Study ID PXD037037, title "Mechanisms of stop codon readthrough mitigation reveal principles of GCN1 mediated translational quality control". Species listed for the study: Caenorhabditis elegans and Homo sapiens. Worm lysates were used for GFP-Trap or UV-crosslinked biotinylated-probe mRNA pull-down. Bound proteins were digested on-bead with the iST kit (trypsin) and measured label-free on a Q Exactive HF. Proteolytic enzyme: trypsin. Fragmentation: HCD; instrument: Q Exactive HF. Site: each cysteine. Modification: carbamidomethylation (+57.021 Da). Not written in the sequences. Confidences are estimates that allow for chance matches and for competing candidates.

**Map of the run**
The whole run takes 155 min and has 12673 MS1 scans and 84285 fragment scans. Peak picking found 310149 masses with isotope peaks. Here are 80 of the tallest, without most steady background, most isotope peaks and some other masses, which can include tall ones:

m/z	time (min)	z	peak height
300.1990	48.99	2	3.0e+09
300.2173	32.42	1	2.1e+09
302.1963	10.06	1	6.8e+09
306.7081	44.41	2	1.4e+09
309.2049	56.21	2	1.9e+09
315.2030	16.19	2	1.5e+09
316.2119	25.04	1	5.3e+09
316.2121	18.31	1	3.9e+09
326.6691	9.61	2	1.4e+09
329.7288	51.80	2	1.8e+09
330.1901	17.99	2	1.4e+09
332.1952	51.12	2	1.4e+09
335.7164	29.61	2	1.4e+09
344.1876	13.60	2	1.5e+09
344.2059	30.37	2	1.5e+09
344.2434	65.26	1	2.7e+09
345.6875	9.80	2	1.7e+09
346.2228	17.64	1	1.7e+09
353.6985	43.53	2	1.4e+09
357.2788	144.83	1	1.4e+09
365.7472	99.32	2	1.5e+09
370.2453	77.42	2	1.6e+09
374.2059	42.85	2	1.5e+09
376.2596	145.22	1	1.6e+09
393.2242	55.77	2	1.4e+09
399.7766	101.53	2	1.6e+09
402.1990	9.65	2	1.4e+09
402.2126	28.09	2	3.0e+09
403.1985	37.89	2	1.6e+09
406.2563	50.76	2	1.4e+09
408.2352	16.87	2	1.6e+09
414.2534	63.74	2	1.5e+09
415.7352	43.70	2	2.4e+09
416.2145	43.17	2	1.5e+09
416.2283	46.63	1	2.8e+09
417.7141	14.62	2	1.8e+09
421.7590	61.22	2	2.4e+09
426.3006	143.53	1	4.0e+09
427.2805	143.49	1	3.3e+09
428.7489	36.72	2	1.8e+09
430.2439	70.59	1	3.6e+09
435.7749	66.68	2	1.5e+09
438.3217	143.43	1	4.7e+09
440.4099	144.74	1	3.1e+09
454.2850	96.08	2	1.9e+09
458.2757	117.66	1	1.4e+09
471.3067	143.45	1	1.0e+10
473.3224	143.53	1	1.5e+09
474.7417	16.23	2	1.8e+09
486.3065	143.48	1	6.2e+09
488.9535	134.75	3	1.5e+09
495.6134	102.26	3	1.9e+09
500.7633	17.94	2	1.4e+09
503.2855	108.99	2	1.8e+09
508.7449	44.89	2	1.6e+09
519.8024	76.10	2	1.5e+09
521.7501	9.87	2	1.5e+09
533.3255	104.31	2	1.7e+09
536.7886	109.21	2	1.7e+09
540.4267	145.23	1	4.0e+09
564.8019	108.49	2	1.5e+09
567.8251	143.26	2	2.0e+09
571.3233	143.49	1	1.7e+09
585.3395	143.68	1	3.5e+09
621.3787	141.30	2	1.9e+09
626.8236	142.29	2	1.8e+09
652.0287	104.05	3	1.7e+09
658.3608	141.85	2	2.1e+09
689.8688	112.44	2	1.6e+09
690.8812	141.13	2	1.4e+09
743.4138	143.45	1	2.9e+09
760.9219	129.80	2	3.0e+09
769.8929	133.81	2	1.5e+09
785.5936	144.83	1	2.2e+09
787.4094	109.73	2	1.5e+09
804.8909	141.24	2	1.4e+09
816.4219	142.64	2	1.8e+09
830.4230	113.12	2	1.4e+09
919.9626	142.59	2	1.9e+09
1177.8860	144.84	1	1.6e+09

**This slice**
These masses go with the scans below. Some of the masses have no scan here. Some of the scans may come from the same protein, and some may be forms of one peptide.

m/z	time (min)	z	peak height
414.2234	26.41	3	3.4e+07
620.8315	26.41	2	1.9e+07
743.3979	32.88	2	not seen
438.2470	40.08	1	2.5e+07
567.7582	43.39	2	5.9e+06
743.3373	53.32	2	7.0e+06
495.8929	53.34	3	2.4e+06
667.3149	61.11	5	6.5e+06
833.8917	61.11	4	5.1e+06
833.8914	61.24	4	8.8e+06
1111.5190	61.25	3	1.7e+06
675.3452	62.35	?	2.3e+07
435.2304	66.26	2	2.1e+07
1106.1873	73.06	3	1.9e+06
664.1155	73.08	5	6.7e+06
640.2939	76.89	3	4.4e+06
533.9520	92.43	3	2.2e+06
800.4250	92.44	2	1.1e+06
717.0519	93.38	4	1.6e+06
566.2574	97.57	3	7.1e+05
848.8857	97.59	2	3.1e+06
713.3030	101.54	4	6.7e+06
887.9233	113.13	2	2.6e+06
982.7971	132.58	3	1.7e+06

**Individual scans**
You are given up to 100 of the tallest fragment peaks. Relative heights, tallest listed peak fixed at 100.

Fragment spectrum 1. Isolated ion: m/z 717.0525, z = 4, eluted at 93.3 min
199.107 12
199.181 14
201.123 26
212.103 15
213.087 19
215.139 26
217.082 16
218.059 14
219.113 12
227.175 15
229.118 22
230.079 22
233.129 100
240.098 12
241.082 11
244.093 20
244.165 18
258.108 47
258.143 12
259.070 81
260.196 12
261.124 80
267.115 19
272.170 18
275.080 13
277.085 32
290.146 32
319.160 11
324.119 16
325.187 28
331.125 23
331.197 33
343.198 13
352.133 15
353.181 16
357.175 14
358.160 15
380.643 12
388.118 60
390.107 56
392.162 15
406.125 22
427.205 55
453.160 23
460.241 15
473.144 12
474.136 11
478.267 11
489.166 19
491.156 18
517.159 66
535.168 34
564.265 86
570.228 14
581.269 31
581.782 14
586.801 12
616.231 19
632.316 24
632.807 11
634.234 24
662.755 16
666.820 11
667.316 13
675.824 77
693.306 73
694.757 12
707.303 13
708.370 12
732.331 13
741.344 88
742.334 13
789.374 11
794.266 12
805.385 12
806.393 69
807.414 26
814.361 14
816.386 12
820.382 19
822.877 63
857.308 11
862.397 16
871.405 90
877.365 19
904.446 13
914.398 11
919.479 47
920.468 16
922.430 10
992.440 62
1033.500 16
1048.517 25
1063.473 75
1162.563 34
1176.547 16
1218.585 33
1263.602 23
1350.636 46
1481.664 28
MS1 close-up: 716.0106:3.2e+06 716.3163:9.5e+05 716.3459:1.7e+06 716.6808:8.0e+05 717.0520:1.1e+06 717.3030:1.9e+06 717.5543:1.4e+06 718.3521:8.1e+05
Peak labels:
y2	290.146
y3	427.205
y4	564.265
y5	693.306
y6	806.393
y7	919.479
y7++	460.241
y8	1048.517
y9	1162.563
y9++	581.782
y10	1263.602
y10++	632.316
y11	1350.636
y11++	675.824
y12	1481.664
y12++	741.344
y13++	822.877
y14++	871.405
y14+++	581.269
b2	277.085
b3	406.125
b4	535.168
b5	634.234
b6	794.266
y6-NH3	789.374
y11-H2O++	666.820
y11-NH3++	667.316
y12-H2O++	732.331
y13-NH3++	814.361
y14-H2O++	862.397
b2-CH4SO	213.087
b2-H2O	259.070
b3-H2O	388.118
b4-H2O	517.159
b5-H2O	616.231
int TP	199.107
int LL-CO	199.181
int EV-CO	201.123
int DT	217.082
int CG	218.059
int LL	227.175
int EV	229.118
int GGD	230.079
int PY-CO	233.129
int NE	244.093
int PY	261.124
int CGG	275.080
int GGDT	331.125
int NEL	357.175
int EEV	358.160
int CGGD	390.107
int PYM	392.162
Rank 1: EM[+15.9949]EEVCGGDTPYMSTNELLEHHDR
Reliability: 99%
Next best: nothing close
Source protein: GB1/RHD3-type G domain-containing protein (atln-1, Q9BMU4)
Probable second peptide in the scan: EGAIAGDLCDLGDK/2 at m/z 717.33, with b3 258.108, y3 319.160, y6 707.303, y7 820.382, y9 992.440, y10 1063.473

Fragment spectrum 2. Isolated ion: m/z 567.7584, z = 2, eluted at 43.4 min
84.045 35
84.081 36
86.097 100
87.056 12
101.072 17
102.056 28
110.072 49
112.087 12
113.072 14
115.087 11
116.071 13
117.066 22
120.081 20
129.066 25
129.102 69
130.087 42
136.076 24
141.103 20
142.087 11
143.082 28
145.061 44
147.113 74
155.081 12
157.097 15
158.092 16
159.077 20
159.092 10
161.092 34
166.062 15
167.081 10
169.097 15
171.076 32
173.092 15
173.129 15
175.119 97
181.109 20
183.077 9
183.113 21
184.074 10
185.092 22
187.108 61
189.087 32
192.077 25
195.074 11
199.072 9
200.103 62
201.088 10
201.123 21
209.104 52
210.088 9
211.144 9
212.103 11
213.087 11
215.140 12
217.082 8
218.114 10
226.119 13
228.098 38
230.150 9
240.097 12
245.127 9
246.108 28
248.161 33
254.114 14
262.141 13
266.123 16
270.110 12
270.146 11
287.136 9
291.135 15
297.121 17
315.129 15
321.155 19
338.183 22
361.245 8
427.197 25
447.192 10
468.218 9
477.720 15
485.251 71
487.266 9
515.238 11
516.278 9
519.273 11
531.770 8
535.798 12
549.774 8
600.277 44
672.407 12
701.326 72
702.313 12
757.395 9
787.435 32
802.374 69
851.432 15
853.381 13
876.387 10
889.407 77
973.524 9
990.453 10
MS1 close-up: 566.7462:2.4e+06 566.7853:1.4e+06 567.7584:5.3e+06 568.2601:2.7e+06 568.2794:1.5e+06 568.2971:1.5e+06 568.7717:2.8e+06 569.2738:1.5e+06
Peak labels:
y1	175.119
y2	338.183
y3	485.251
y4	600.277
y5	701.326
y6	802.374
y7	889.407
y8	990.453
b2	145.061
b3	246.108
y1-NH3	158.092
y2-NH3	321.155
y9-H2O++	515.238
b3-H2O	228.098
b4-H2O	315.129
a2	117.066
a3	218.114
immonium R-NH3	112.087
immonium F	120.081
immonium Y	136.076
Rank 1: SGTSTTDFYR
Reliability: 99%
Next best: nothing close
Source protein: Up-regulated in Daf-2 domain-containing protein (pud-2.1, G5EBF3)

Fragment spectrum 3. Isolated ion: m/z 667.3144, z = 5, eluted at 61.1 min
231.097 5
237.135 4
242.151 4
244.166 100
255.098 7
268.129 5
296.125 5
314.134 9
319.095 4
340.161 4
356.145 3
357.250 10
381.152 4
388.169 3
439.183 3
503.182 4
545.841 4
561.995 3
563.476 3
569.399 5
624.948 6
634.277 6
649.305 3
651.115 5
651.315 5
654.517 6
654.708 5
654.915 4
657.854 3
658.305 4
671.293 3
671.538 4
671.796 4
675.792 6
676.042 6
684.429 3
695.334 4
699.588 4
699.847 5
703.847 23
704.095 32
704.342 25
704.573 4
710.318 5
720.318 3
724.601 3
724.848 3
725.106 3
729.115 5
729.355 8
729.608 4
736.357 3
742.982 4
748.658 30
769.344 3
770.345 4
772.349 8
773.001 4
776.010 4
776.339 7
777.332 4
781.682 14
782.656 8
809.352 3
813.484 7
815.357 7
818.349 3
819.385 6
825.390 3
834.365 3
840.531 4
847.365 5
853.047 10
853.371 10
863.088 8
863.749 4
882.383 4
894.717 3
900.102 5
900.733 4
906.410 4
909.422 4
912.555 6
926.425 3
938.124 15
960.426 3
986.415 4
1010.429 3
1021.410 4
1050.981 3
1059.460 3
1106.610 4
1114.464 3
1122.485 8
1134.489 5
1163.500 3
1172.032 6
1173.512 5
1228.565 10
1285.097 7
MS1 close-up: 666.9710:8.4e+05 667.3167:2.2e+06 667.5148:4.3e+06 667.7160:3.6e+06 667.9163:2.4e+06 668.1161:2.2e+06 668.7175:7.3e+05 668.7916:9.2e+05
Peak labels:
y2	244.166
y3	357.250
y5	569.399
y6	684.429
y7	813.484
y8	912.555
y10	1106.610
y12++	657.854
y19+++	736.357
y22+++	863.088
y24+++	938.124
b2	319.095
b18+++	742.982
y21-NH3++	1228.565
y22-H2O++	1285.097
b2-CH4SO	255.098
b3-CH4SO	356.145
b4-H2O	503.182
precursor-CH4SO^5	654.517
int PQN	340.161
int NEH	381.152
Rank 1: [+42.0106]-M[+15.9949]ETTPQNEHNEHQQQQHAGHVEDVLLPK
Reliability: 90%
Next best: nothing close
Source protein: GB1/RHD3-type G domain-containing protein (atln-1, Q9BMU4)

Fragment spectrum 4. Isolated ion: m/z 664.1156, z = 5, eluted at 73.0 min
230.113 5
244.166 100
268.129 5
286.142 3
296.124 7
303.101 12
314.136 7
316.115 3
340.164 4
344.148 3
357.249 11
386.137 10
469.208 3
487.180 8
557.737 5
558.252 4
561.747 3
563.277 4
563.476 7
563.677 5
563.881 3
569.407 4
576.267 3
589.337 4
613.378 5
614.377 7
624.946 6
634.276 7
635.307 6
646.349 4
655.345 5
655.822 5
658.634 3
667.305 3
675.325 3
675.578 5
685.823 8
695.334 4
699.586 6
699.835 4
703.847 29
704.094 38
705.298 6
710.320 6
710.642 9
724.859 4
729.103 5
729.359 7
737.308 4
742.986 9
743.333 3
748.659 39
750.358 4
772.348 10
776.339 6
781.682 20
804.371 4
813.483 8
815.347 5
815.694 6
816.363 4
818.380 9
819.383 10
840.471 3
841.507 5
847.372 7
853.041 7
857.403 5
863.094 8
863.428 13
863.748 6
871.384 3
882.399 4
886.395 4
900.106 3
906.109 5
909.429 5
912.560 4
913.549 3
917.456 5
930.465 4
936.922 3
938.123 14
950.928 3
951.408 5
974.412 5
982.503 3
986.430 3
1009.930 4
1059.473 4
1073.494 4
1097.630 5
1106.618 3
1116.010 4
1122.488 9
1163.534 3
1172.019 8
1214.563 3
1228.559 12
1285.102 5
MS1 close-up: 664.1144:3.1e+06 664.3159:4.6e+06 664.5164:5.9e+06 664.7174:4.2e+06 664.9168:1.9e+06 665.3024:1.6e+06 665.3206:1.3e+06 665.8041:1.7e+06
Compared with scan 3, the neutral mass is about 15.99 Da lighter. The peaks in common include that scan's y2, y3, y5, y7, y10, y22+++ and y24+++. Moved by the same mass: that scan's b2 to 303.101.
Peak labels:
y2	244.166
y3	357.249
y5	569.407
y7	813.483
y10	1106.618
y11++	589.337
y17++	982.503
y17+++	655.345
y22+++	863.094
y24+++	938.123
b2	303.101
y22-H2O++	1285.102
b3-H2O	386.137
b4-H2O	487.180
int PQN	340.164
int VED	344.148
int PQNE	469.208
y22+++ isotope	863.428
Rank 1: [+42.0106]-METTPQNEHNEHQQQQHAGHVEDVLLPK
Reliability: 90%
Next best: nothing close
Source protein: GB1/RHD3-type G domain-containing protein (atln-1, Q9BMU4)

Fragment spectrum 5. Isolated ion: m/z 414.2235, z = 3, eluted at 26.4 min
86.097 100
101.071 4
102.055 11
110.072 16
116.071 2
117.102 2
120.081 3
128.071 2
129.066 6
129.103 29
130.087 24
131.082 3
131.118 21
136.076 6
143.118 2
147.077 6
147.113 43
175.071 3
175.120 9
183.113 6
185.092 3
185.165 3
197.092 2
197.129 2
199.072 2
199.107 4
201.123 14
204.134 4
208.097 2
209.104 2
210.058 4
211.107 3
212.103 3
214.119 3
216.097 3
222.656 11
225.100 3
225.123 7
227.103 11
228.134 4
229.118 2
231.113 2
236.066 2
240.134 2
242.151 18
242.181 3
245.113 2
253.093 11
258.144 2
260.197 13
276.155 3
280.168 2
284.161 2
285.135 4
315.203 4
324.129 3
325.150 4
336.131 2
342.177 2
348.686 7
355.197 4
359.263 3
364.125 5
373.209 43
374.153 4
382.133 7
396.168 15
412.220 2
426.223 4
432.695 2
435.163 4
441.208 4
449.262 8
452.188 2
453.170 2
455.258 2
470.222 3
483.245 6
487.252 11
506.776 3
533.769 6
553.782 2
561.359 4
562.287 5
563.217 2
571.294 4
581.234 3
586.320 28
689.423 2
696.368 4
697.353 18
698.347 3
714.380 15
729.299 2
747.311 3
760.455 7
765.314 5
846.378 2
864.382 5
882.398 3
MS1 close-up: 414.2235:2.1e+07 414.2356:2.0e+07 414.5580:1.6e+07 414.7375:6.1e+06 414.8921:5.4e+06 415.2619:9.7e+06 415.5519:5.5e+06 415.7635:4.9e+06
Peak labels:
y1	147.113
y2	260.197
y3	359.263
y5	561.359
y6	689.423
y7	760.455
y8++	449.262
y9++	506.776
y10++	571.294
b2	229.118
b8	882.398
y1-H2O	129.103
y1-NH3	130.087
y10-H2O++	562.287
b2-H2O	211.107
b8-H2O	864.382
b8-H2O++	432.695
a2	201.123
int DHA	324.129
int EDH-H2O	364.125
int EDH	382.133
int DHAQ	452.188
int EDHA	453.170
immonium L/I	86.097
immonium Q	101.071
immonium E	102.055
immonium H	110.072
Rank 1: VEDHAQTTVIK
Reliability: 99%
Next best: nothing close
Source protein: Up-regulated in Daf-2 domain-containing protein (pud-2.1, G5EBF3)
Probable second peptide in the scan: IQVNPEK/2 at m/z 414.24, with b2 242.151, y2 276.155, y3 373.209, b4 455.258, y4 487.252, y5 586.320, y6 714.380

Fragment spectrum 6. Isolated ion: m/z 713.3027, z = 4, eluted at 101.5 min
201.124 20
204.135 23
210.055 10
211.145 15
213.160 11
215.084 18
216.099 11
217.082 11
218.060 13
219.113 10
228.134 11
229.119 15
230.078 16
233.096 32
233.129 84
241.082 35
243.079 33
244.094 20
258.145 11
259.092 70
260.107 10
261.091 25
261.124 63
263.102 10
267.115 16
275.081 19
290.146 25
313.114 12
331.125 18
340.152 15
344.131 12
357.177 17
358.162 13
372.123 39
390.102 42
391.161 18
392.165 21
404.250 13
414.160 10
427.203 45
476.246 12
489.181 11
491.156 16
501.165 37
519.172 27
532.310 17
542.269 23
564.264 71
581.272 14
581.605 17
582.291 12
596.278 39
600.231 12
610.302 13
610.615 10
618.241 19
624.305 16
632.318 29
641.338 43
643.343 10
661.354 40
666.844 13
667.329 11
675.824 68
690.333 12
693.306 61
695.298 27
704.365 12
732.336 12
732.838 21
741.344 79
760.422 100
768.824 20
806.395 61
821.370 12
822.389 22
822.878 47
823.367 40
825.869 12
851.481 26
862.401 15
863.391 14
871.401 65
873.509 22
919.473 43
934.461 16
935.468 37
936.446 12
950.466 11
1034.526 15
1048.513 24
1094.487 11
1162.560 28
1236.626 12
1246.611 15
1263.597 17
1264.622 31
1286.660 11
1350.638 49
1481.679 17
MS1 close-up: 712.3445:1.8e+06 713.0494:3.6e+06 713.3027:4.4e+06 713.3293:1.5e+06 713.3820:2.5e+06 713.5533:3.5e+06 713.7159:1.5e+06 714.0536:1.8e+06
Peak labels:
y2	290.146
y3	427.203
y4	564.264
y5	693.306
y6	806.395
y7	919.473
y8	1048.513
y9	1162.560
y10	1263.597
y11	1350.638
y11++	675.824
y12	1481.679
y12++	741.344
y13++	822.878
y14++	871.401
y14+++	581.272
b2	261.091
b4	519.172
b5	618.241
y12-H2O++	732.336
y12-NH3++	732.838
y14-H2O++	862.401
b2-H2O	243.079
b3-H2O	372.123
b4-H2O	501.165
b5-H2O	600.231
a2	233.096
int EV-CO	201.124
int TN	216.099
int DT	217.082
int CG	218.060
int EV	229.119
int GGD	230.078
int PY-CO	233.129
int EE-H2O	241.082
int NE	244.094
int EE	259.092
int VC	260.107
int PY	261.124
int CGG	275.081
int GGDT	331.125
int EEV-H2O	340.152
int NEL	357.177
int EEV	358.162
int PYM	392.165
y14+++ isotope	581.605
Rank 1: EMEEVCGGDTPYMSTNELLEHHDR at M+1
Reliability: 99%
Next best: nothing close
Source protein: GB1/RHD3-type G domain-containing protein (atln-1, Q9BMU4)

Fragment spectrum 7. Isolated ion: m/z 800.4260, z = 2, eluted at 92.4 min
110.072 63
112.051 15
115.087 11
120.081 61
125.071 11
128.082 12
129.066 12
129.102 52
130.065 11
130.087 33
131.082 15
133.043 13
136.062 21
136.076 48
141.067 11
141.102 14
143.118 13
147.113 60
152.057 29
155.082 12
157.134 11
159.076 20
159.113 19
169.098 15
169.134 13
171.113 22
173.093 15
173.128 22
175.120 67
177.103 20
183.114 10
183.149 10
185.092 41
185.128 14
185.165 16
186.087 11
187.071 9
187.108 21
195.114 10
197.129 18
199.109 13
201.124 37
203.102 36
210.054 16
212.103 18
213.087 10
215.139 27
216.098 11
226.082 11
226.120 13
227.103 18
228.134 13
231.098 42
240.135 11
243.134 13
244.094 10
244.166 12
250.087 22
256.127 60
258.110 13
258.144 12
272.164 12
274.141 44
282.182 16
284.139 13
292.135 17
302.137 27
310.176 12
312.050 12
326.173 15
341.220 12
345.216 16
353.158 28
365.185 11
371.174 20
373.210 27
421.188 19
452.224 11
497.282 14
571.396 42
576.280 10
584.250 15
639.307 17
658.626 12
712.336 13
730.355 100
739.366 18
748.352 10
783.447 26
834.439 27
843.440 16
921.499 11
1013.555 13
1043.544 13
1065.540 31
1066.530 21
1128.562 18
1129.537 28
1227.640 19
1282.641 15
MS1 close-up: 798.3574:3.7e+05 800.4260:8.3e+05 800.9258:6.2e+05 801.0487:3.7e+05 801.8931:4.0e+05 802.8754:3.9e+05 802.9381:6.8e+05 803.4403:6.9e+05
Peak labels:
y1	147.113
y2	310.176
y4	576.280
y6	730.355
y7	843.440
y9	1013.555
y10	1128.562
y11	1227.640
b2	203.102
b3	274.141
b4	373.210
y1-H2O	129.102
y1-NH3	130.087
y6-H2O	712.336
b2-H2O	185.092
b3-H2O	256.127
a4	345.216
int TAV	272.164
int PGHE	421.188
int PGHEY	584.250
immonium H	110.072
immonium Y	136.076
Rank 1: TTAVVDGLIPGHEYK
Reliability: 99%
Next best: nothing close
Source protein: Twitchin (unc-22, Q23551)

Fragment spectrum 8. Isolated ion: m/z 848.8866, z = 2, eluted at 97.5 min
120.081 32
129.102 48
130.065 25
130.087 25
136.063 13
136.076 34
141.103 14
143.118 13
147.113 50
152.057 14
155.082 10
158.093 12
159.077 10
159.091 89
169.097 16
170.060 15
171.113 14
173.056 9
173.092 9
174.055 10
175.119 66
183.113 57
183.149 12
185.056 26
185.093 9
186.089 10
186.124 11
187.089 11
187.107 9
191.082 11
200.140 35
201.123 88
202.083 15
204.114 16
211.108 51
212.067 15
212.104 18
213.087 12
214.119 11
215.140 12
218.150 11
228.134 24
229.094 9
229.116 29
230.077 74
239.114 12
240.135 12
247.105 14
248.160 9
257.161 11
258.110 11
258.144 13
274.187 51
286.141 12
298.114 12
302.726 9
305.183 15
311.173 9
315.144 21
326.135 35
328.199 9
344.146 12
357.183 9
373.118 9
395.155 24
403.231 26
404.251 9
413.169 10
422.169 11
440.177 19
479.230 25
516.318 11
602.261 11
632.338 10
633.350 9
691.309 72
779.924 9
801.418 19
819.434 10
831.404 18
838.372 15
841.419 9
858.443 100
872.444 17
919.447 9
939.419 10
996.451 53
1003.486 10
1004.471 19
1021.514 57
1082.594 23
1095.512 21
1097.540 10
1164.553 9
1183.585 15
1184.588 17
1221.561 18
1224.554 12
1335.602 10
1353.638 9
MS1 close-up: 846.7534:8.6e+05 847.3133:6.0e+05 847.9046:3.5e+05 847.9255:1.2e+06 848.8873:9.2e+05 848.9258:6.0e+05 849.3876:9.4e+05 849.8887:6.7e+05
Peak labels:
y1	147.113
y2	218.150
y4	479.230
y6	691.309
y7	838.372
y8	939.419
y9	996.451
y10	1095.512
y11	1224.554
b2	159.077
b5	602.261
y1-H2O	129.102
y1-NH3	130.087
y2-H2O	200.140
y2-NH3	201.123
y12-NH3	1335.602
int VGT-H2O	240.135
int VGT	258.144
int EVG	286.141
int PDC	373.118
immonium F	120.081
immonium W	159.091
Rank 1: GTWQEVGTFPDCTAK
Reliability: 99%
Next best: nothing close
Source protein: Twitchin (unc-22, Q23551)

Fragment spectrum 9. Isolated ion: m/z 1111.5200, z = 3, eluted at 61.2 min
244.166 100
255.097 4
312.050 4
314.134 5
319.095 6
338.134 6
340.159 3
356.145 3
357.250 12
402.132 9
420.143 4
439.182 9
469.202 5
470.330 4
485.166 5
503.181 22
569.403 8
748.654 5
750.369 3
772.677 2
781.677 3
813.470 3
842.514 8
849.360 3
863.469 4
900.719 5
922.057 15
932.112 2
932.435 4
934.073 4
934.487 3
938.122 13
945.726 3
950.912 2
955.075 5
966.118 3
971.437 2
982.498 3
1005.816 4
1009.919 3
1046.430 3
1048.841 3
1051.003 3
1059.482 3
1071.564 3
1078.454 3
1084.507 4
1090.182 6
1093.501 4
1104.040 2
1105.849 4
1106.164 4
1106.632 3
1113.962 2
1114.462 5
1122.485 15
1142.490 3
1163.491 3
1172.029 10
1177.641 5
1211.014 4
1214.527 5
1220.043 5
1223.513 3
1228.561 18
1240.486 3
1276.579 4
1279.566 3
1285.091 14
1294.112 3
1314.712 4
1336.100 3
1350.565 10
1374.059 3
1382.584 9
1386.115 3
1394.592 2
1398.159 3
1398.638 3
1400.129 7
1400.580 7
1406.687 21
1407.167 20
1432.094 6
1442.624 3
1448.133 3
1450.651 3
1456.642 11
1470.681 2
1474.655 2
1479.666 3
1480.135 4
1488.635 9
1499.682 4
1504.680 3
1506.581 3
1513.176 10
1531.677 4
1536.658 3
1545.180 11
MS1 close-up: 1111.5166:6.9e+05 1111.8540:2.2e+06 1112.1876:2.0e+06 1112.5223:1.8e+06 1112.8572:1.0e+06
The same neutral mass as scan 3, at another charge and at about the same time. The peaks in common include scan 3's b2, y2, y3, y5, y7 and y10.
Peak labels:
y2	244.166
y3	357.250
y4	470.330
y5	569.403
y7	813.470
y10	1106.632
y11	1177.641
y12	1314.712
y17++	982.498
y19++	1104.040
y22++	1294.112
y24++	1406.687
b2	319.095
b3	420.143
b10	1240.486
b12	1506.581
b16++	1009.919
b17++	1078.454
b18++	1113.962
b19++	1142.490
b20++	1211.014
b23++	1382.584
b24++	1432.094
b25++	1488.635
b26++	1545.180
y24-NH3++	1398.159
b2-CH4SO	255.097
b3-CH4SO	356.145
b3-H2O	402.132
b4-H2O	503.181
b23-NH3++	1374.059
b25-H2O++	1479.666
b25-NH3++	1480.135
b26-NH3++	1536.658
precursor-CH4SO+++	1090.182
precursor-NH3+++	1105.849
int PQN	340.159
int PQNE	469.202
b18++ isotope	1114.462
Rank 1: [+42.0106]-M[+15.9949]ETTPQNEHNEHQQQQHAGHVEDVLLPK
Reliability: 99%
Next best: nothing close
Source protein: GB1/RHD3-type G domain-containing protein (atln-1, Q9BMU4)

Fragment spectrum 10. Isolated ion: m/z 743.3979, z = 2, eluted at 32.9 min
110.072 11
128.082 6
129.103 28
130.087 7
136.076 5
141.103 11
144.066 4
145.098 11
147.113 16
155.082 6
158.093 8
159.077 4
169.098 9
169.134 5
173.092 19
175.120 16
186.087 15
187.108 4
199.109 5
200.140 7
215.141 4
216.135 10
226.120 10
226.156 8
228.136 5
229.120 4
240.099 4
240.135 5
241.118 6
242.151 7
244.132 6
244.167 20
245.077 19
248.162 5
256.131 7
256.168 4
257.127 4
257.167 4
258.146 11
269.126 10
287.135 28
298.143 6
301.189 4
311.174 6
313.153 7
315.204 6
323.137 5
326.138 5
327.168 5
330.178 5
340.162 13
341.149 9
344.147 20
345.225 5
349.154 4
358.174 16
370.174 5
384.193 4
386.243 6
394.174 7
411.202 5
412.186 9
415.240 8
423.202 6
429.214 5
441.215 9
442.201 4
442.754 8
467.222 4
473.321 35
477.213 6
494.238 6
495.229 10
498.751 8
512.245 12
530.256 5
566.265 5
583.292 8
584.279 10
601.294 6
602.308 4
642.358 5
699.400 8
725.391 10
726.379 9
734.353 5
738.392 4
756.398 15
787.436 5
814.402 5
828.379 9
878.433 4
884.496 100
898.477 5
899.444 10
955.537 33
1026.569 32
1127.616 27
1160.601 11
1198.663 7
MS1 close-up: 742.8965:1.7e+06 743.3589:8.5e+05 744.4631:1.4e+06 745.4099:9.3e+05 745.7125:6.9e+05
Peak labels:
y1	147.113
y4	473.321
y8	787.436
y9	884.496
y9++	442.754
y10	955.537
y11	1026.569
y12	1127.616
y13	1198.663
b2	173.092
b3	287.135
b4	358.174
b6	530.256
b7	601.294
y1-H2O	129.103
y1-NH3	130.087
y6-NH3	642.358
b2-H2O	155.082
b3-H2O	269.126
b4-H2O	340.162
b4-NH3	341.149
b5-H2O	441.215
b6-H2O	512.245
a2	145.098
a4	330.178
int AP-CO	141.103
int AN-CO	158.093
int AP	169.098
int AN	186.087
int APG	226.120
int AAP	240.135
int ATA	244.132
int ANA	257.127
int PGAAD	412.186
Rank 1: TANATAAPGAADGLRK at M+1
Reliability: 99%
Next best: nothing close
Source protein: GB1/RHD3-type G domain-containing protein (atln-1, Q9BMU4)

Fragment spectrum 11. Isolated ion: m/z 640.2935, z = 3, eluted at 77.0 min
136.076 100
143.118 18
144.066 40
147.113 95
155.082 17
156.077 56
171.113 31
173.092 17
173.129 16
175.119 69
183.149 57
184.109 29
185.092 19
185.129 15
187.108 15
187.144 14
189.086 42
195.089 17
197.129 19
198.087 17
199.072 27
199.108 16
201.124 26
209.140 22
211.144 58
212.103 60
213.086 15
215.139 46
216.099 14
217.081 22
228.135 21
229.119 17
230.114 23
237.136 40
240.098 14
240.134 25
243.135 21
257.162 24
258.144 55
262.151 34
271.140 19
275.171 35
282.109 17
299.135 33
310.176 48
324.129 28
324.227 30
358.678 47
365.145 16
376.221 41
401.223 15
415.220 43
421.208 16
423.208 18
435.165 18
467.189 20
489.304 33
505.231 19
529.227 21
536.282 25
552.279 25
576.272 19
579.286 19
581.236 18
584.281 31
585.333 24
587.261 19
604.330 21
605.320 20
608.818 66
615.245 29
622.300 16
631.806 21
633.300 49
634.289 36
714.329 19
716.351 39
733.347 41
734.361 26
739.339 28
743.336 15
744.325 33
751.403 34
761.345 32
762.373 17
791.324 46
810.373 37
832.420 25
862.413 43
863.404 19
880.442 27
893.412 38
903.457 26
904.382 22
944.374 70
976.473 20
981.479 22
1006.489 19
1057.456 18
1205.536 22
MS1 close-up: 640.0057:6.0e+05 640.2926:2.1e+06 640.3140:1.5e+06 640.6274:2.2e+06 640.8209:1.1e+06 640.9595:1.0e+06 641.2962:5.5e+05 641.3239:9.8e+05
Peak labels:
y1	147.113
y2	310.176
y4	576.272
y5	633.300
y6	761.345
y7	862.413
y10	1205.536
b2	217.081
b5	615.245
b6	714.329
b8	944.374
b9	1057.456
b9++	529.227
y3-H2O	421.208
y6-H2O	743.336
y6-NH3	744.325
y15-H2O++	893.412
b2-H2O	199.072
a2	189.086
precursor-H2O+++	634.289
int GHE	324.129
int HVDD	467.189
immonium Y	136.076
Rank 1: DTNFHVDDLTQGHEYK
Reliability: 99%
Next best: nothing close
Source protein: Twitchin (unc-22, Q23551)

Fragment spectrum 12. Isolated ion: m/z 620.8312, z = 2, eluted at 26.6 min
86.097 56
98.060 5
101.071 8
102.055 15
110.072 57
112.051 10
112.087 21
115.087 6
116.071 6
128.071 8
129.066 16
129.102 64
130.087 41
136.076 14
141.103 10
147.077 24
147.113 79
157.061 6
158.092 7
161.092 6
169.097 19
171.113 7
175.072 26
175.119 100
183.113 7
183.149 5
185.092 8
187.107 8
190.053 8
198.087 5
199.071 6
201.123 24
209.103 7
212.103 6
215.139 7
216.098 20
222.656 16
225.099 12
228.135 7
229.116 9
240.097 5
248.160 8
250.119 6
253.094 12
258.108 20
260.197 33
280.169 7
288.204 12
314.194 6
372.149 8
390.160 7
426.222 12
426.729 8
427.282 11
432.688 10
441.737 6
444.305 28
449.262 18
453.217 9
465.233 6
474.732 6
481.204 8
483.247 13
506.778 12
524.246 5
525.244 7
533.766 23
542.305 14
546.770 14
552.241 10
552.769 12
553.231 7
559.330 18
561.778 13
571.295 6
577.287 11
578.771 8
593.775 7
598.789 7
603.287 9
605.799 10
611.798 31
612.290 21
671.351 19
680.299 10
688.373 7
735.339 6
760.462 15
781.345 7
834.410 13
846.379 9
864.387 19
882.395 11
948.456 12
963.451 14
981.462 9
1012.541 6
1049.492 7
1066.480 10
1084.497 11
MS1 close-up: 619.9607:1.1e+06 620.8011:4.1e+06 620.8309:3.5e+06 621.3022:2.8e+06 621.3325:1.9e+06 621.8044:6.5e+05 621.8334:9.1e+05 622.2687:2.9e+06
Same neutral mass as scan 5, in a different charge state and at about the same time. Shared peaks include scan 5's b2, b8, y1, y2, y7, y8++, y9++ and y10++.
Peak labels:
y1	147.113
y2	260.197
y7	760.462
y8++	449.262
y9	1012.541
y9++	506.778
y10++	571.295
b2	229.116
b4	481.204
b5	552.241
b6	680.299
b7	781.345
b8	882.395
b9	981.462
y1-H2O	129.102
y1-NH3	130.087
b8-H2O	864.387
b9-H2O	963.451
a2	201.123
a5	524.246
immonium L/I	86.097
immonium Q	101.071
immonium E	102.055
immonium H	110.072
Rank 1: VEDHAQTTVIK
Reliability: 99%
Next best: nothing close
Source protein: Up-regulated in Daf-2 domain-containing protein (pud-2.1, G5EBF3)

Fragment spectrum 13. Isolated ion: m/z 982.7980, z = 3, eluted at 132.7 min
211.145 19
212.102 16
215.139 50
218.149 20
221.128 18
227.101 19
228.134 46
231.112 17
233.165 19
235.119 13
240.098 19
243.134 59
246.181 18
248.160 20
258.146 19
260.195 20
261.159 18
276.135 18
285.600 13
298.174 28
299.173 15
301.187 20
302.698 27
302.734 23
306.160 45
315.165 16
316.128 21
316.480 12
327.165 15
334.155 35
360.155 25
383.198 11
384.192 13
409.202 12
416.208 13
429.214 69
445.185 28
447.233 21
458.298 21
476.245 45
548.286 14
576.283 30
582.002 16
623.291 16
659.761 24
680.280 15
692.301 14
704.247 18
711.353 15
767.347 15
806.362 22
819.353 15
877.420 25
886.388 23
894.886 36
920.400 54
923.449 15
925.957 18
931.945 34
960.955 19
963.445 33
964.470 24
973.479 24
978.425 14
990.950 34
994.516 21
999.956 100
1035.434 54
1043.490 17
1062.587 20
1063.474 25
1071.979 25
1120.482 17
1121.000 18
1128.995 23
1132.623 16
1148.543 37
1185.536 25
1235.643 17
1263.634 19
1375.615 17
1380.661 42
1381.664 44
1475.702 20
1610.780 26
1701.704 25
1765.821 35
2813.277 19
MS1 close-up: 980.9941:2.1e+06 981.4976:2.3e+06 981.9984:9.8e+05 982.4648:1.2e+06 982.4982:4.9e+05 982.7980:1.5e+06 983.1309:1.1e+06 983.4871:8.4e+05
Peak labels:
y2	248.160
y4	476.245
y7	806.362
y8	920.400
y9	1035.434
y17++	894.886
y19++	999.956
y20++	1043.490
y21++	1071.979
y22++	1128.995
y23++	1185.536
b2	243.134
b3	429.214
b4	576.283
y17-NH3++	886.388
y19-H2O++	990.950
y21-NH3++	1063.474
y22-NH3++	1120.482
a2	215.139
a4	548.286
int SPL	298.174
Rank 1: IEWFLNGSPLSSGGNTHIDNNTDNNTK at M+1
Reliability: 99%
Next best: nothing close
Source protein: Twitchin (unc-22, Q23551)

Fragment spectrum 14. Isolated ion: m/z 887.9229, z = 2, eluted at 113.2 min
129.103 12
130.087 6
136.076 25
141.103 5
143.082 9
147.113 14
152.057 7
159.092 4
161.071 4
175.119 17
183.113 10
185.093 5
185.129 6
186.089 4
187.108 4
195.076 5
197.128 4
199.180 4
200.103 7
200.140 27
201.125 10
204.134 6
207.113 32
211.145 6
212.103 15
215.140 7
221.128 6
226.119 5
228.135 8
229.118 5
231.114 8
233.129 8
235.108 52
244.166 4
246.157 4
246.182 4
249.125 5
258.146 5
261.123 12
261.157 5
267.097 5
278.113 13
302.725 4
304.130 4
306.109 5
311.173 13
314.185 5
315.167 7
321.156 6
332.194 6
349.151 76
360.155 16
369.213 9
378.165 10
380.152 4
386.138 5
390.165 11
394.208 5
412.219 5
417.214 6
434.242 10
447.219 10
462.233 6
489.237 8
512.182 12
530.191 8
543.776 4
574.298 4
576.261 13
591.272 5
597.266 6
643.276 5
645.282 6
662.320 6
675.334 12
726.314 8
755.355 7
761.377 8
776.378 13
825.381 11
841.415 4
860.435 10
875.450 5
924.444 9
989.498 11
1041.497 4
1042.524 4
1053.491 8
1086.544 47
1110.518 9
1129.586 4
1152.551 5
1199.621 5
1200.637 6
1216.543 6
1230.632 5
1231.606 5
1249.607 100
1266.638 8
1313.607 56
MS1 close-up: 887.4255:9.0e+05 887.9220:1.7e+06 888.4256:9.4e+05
Peak labels:
y1	175.119
y5	597.266
y6	726.314
y7	825.381
y8	924.444
y9	1053.491
y10	1216.543
y11	1313.607
b2	235.108
b3	349.151
b4	462.233
y7-CH4SO	761.377
y10-CH4SO	1152.551
y11-CH4SO	1249.607
a2	207.113
a3	321.156
a4	434.242
int PYE	390.165
int PYEV	489.237
immonium Y	136.076
Rank 1: AYNIPYEVVETSM[+15.9949]SR
Reliability: 99%
Next best: nothing close
Source protein: CaDmium Responsive (cdr-4, G5EDZ7)

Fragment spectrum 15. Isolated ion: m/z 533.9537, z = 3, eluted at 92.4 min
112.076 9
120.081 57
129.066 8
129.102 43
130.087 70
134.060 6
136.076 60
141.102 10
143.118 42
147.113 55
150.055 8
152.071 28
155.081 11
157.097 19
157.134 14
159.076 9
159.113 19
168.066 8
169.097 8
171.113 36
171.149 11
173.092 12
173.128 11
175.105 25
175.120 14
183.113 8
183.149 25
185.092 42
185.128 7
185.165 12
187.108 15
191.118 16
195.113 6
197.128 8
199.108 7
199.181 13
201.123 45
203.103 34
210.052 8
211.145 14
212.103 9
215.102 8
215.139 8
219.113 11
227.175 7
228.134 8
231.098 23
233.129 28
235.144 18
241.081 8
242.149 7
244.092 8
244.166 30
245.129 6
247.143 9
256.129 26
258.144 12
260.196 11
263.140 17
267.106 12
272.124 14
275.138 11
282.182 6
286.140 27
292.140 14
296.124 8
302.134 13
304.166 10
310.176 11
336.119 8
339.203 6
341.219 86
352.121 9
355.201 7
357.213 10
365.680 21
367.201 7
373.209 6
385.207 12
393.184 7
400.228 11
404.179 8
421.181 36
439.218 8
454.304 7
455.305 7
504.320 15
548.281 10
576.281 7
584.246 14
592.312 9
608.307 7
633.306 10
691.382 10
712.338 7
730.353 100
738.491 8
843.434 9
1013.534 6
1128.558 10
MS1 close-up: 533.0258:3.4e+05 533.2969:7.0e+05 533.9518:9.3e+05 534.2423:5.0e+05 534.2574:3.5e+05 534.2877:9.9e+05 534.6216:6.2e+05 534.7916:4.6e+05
The same neutral mass as scan 7, in a different charge state and at about the same time. Recurring here: that scan's b4, y1, y2, y4, y6, y7, y9 and y10.
Peak labels:
y1	147.113
y2	310.176
y3	439.218
y4	576.281
y5	633.306
y6	730.353
y6++	365.680
y7	843.434
y9	1013.534
y10	1128.558
b2	203.103
b4	373.209
y1-H2O	129.102
y1-NH3	130.087
y6-H2O	712.338
b2-H2O	185.092
b3-H2O	256.129
b4-H2O	355.201
a2	175.105
int VDG	272.124
int DGL	286.140
int PGH	292.140
int AVVD	385.207
int PGHE	421.181
int PGHEY	584.246
immonium Y	136.076
Rank 1: TTAVVDGLIPGHEYK
Reliability: 99%
Next best: nothing close
Source protein: Twitchin (unc-22, Q23551)

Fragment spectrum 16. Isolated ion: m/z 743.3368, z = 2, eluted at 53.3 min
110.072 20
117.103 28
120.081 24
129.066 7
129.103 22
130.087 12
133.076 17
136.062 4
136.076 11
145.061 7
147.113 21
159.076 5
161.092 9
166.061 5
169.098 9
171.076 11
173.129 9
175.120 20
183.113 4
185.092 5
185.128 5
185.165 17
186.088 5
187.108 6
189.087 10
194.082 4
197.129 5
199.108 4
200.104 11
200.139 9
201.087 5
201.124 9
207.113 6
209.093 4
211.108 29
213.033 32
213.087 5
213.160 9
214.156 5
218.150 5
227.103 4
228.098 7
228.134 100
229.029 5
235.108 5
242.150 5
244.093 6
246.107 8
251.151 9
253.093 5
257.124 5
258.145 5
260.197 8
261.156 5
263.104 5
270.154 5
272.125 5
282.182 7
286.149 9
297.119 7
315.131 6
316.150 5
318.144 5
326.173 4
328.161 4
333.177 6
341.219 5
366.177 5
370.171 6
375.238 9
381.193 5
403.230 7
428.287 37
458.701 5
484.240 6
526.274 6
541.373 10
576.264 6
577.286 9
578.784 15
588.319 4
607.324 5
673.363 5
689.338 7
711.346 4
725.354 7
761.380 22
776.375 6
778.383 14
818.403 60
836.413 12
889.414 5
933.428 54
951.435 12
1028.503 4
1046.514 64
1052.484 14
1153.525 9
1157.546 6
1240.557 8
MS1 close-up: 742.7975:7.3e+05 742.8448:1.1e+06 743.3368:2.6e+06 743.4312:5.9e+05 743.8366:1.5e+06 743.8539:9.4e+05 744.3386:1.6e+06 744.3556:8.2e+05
Relative to scan 2, the neutral mass is about 351.16 Da heavier. The peaks in common include that scan's b2 and b3. Moved by the same mass: that scan's y1 to 526.274 (y4 here), y2 to 689.338 (y5 here), y3 to 836.413 (y6 here), y4 to 951.435 (y7 here), y5 to 1052.484 (y8 here).
Peak labels:
y3	370.171
y4	526.274
y5	689.338
y6	836.413
y7	951.435
y8	1052.484
y9	1153.525
y10	1240.557
b2	145.061
b3	246.107
y6-H2O	818.403
y7-H2O	933.428
b3-H2O	228.098
b4-H2O	315.131
immonium H	110.072
immonium F	120.081
immonium Y	136.076
Rank 1: SGTSTTDFYRHDV
Reliability: 99%
Next best: nothing close
Source protein: Up-regulated in Daf-2 domain-containing protein (pud-2.1, G5EBF3)

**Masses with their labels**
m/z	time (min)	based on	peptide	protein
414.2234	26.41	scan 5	VEDHAQTTVIK	pud-2.1
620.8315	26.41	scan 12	VEDHAQTTVIK	pud-2.1
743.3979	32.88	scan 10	TANATAAPGAADGLRK at M+1	atln-1
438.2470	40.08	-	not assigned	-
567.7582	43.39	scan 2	SGTSTTDFYR	pud-2.1
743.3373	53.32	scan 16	SGTSTTDFYRHDV	pud-2.1
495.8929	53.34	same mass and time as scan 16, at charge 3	SGTSTTDFYRHDV	pud-2.1
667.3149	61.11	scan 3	[+42.0106]-M[+15.9949]ETTPQNEHNEHQQQQHAGHVEDVLLPK	atln-1
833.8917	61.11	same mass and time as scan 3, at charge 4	[+42.0106]-M[+15.9949]ETTPQNEHNEHQQQQHAGHVEDVLLPK	atln-1
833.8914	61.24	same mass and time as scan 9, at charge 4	[+42.0106]-M[+15.9949]ETTPQNEHNEHQQQQHAGHVEDVLLPK	atln-1
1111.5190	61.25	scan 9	[+42.0106]-M[+15.9949]ETTPQNEHNEHQQQQHAGHVEDVLLPK	atln-1
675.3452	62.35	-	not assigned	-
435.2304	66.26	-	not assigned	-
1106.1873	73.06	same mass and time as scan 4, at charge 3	[+42.0106]-METTPQNEHNEHQQQQHAGHVEDVLLPK	atln-1
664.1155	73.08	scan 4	[+42.0106]-METTPQNEHNEHQQQQHAGHVEDVLLPK	atln-1
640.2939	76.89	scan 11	DTNFHVDDLTQGHEYK	unc-22
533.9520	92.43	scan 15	TTAVVDGLIPGHEYK	unc-22
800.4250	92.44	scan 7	TTAVVDGLIPGHEYK	unc-22
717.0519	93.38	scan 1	EM[+15.9949]EEVCGGDTPYMSTNELLEHHDR	atln-1
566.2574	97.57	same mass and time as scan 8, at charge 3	GTWQEVGTFPDCTAK	unc-22
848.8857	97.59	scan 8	GTWQEVGTFPDCTAK	unc-22
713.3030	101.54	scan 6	EMEEVCGGDTPYMSTNELLEHHDR at M+1	atln-1
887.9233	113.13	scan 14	AYNIPYEVVETSM[+15.9949]SR	cdr-4
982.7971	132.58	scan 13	IEWFLNGSPLSSGGNTHIDNNTDNNTK at M+1	unc-22

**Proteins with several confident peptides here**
- Scans 1, 3, 4, 6, 9 and 10: 3 peptides of GB1/RHD3-type G domain-containing protein (atln-1, Q9BMU4). These scans cover residues 1-28, 381-404 and 556-571 of its 573 residues.
- Scans 2, 5, 12 and 16: 3 peptides of Up-regulated in Daf-2 domain-containing protein (pud-2.1, G5EBF3). These scans cover residues 120-130 and 142-154 of its 154 residues.
- Scans 7, 8, 11, 13 and 15: 4 peptides of Twitchin (unc-22, Q23551). These scans cover residues 3125-3139, 3418-3433, 3595-3621 and 3996-4010 of its 7158 residues.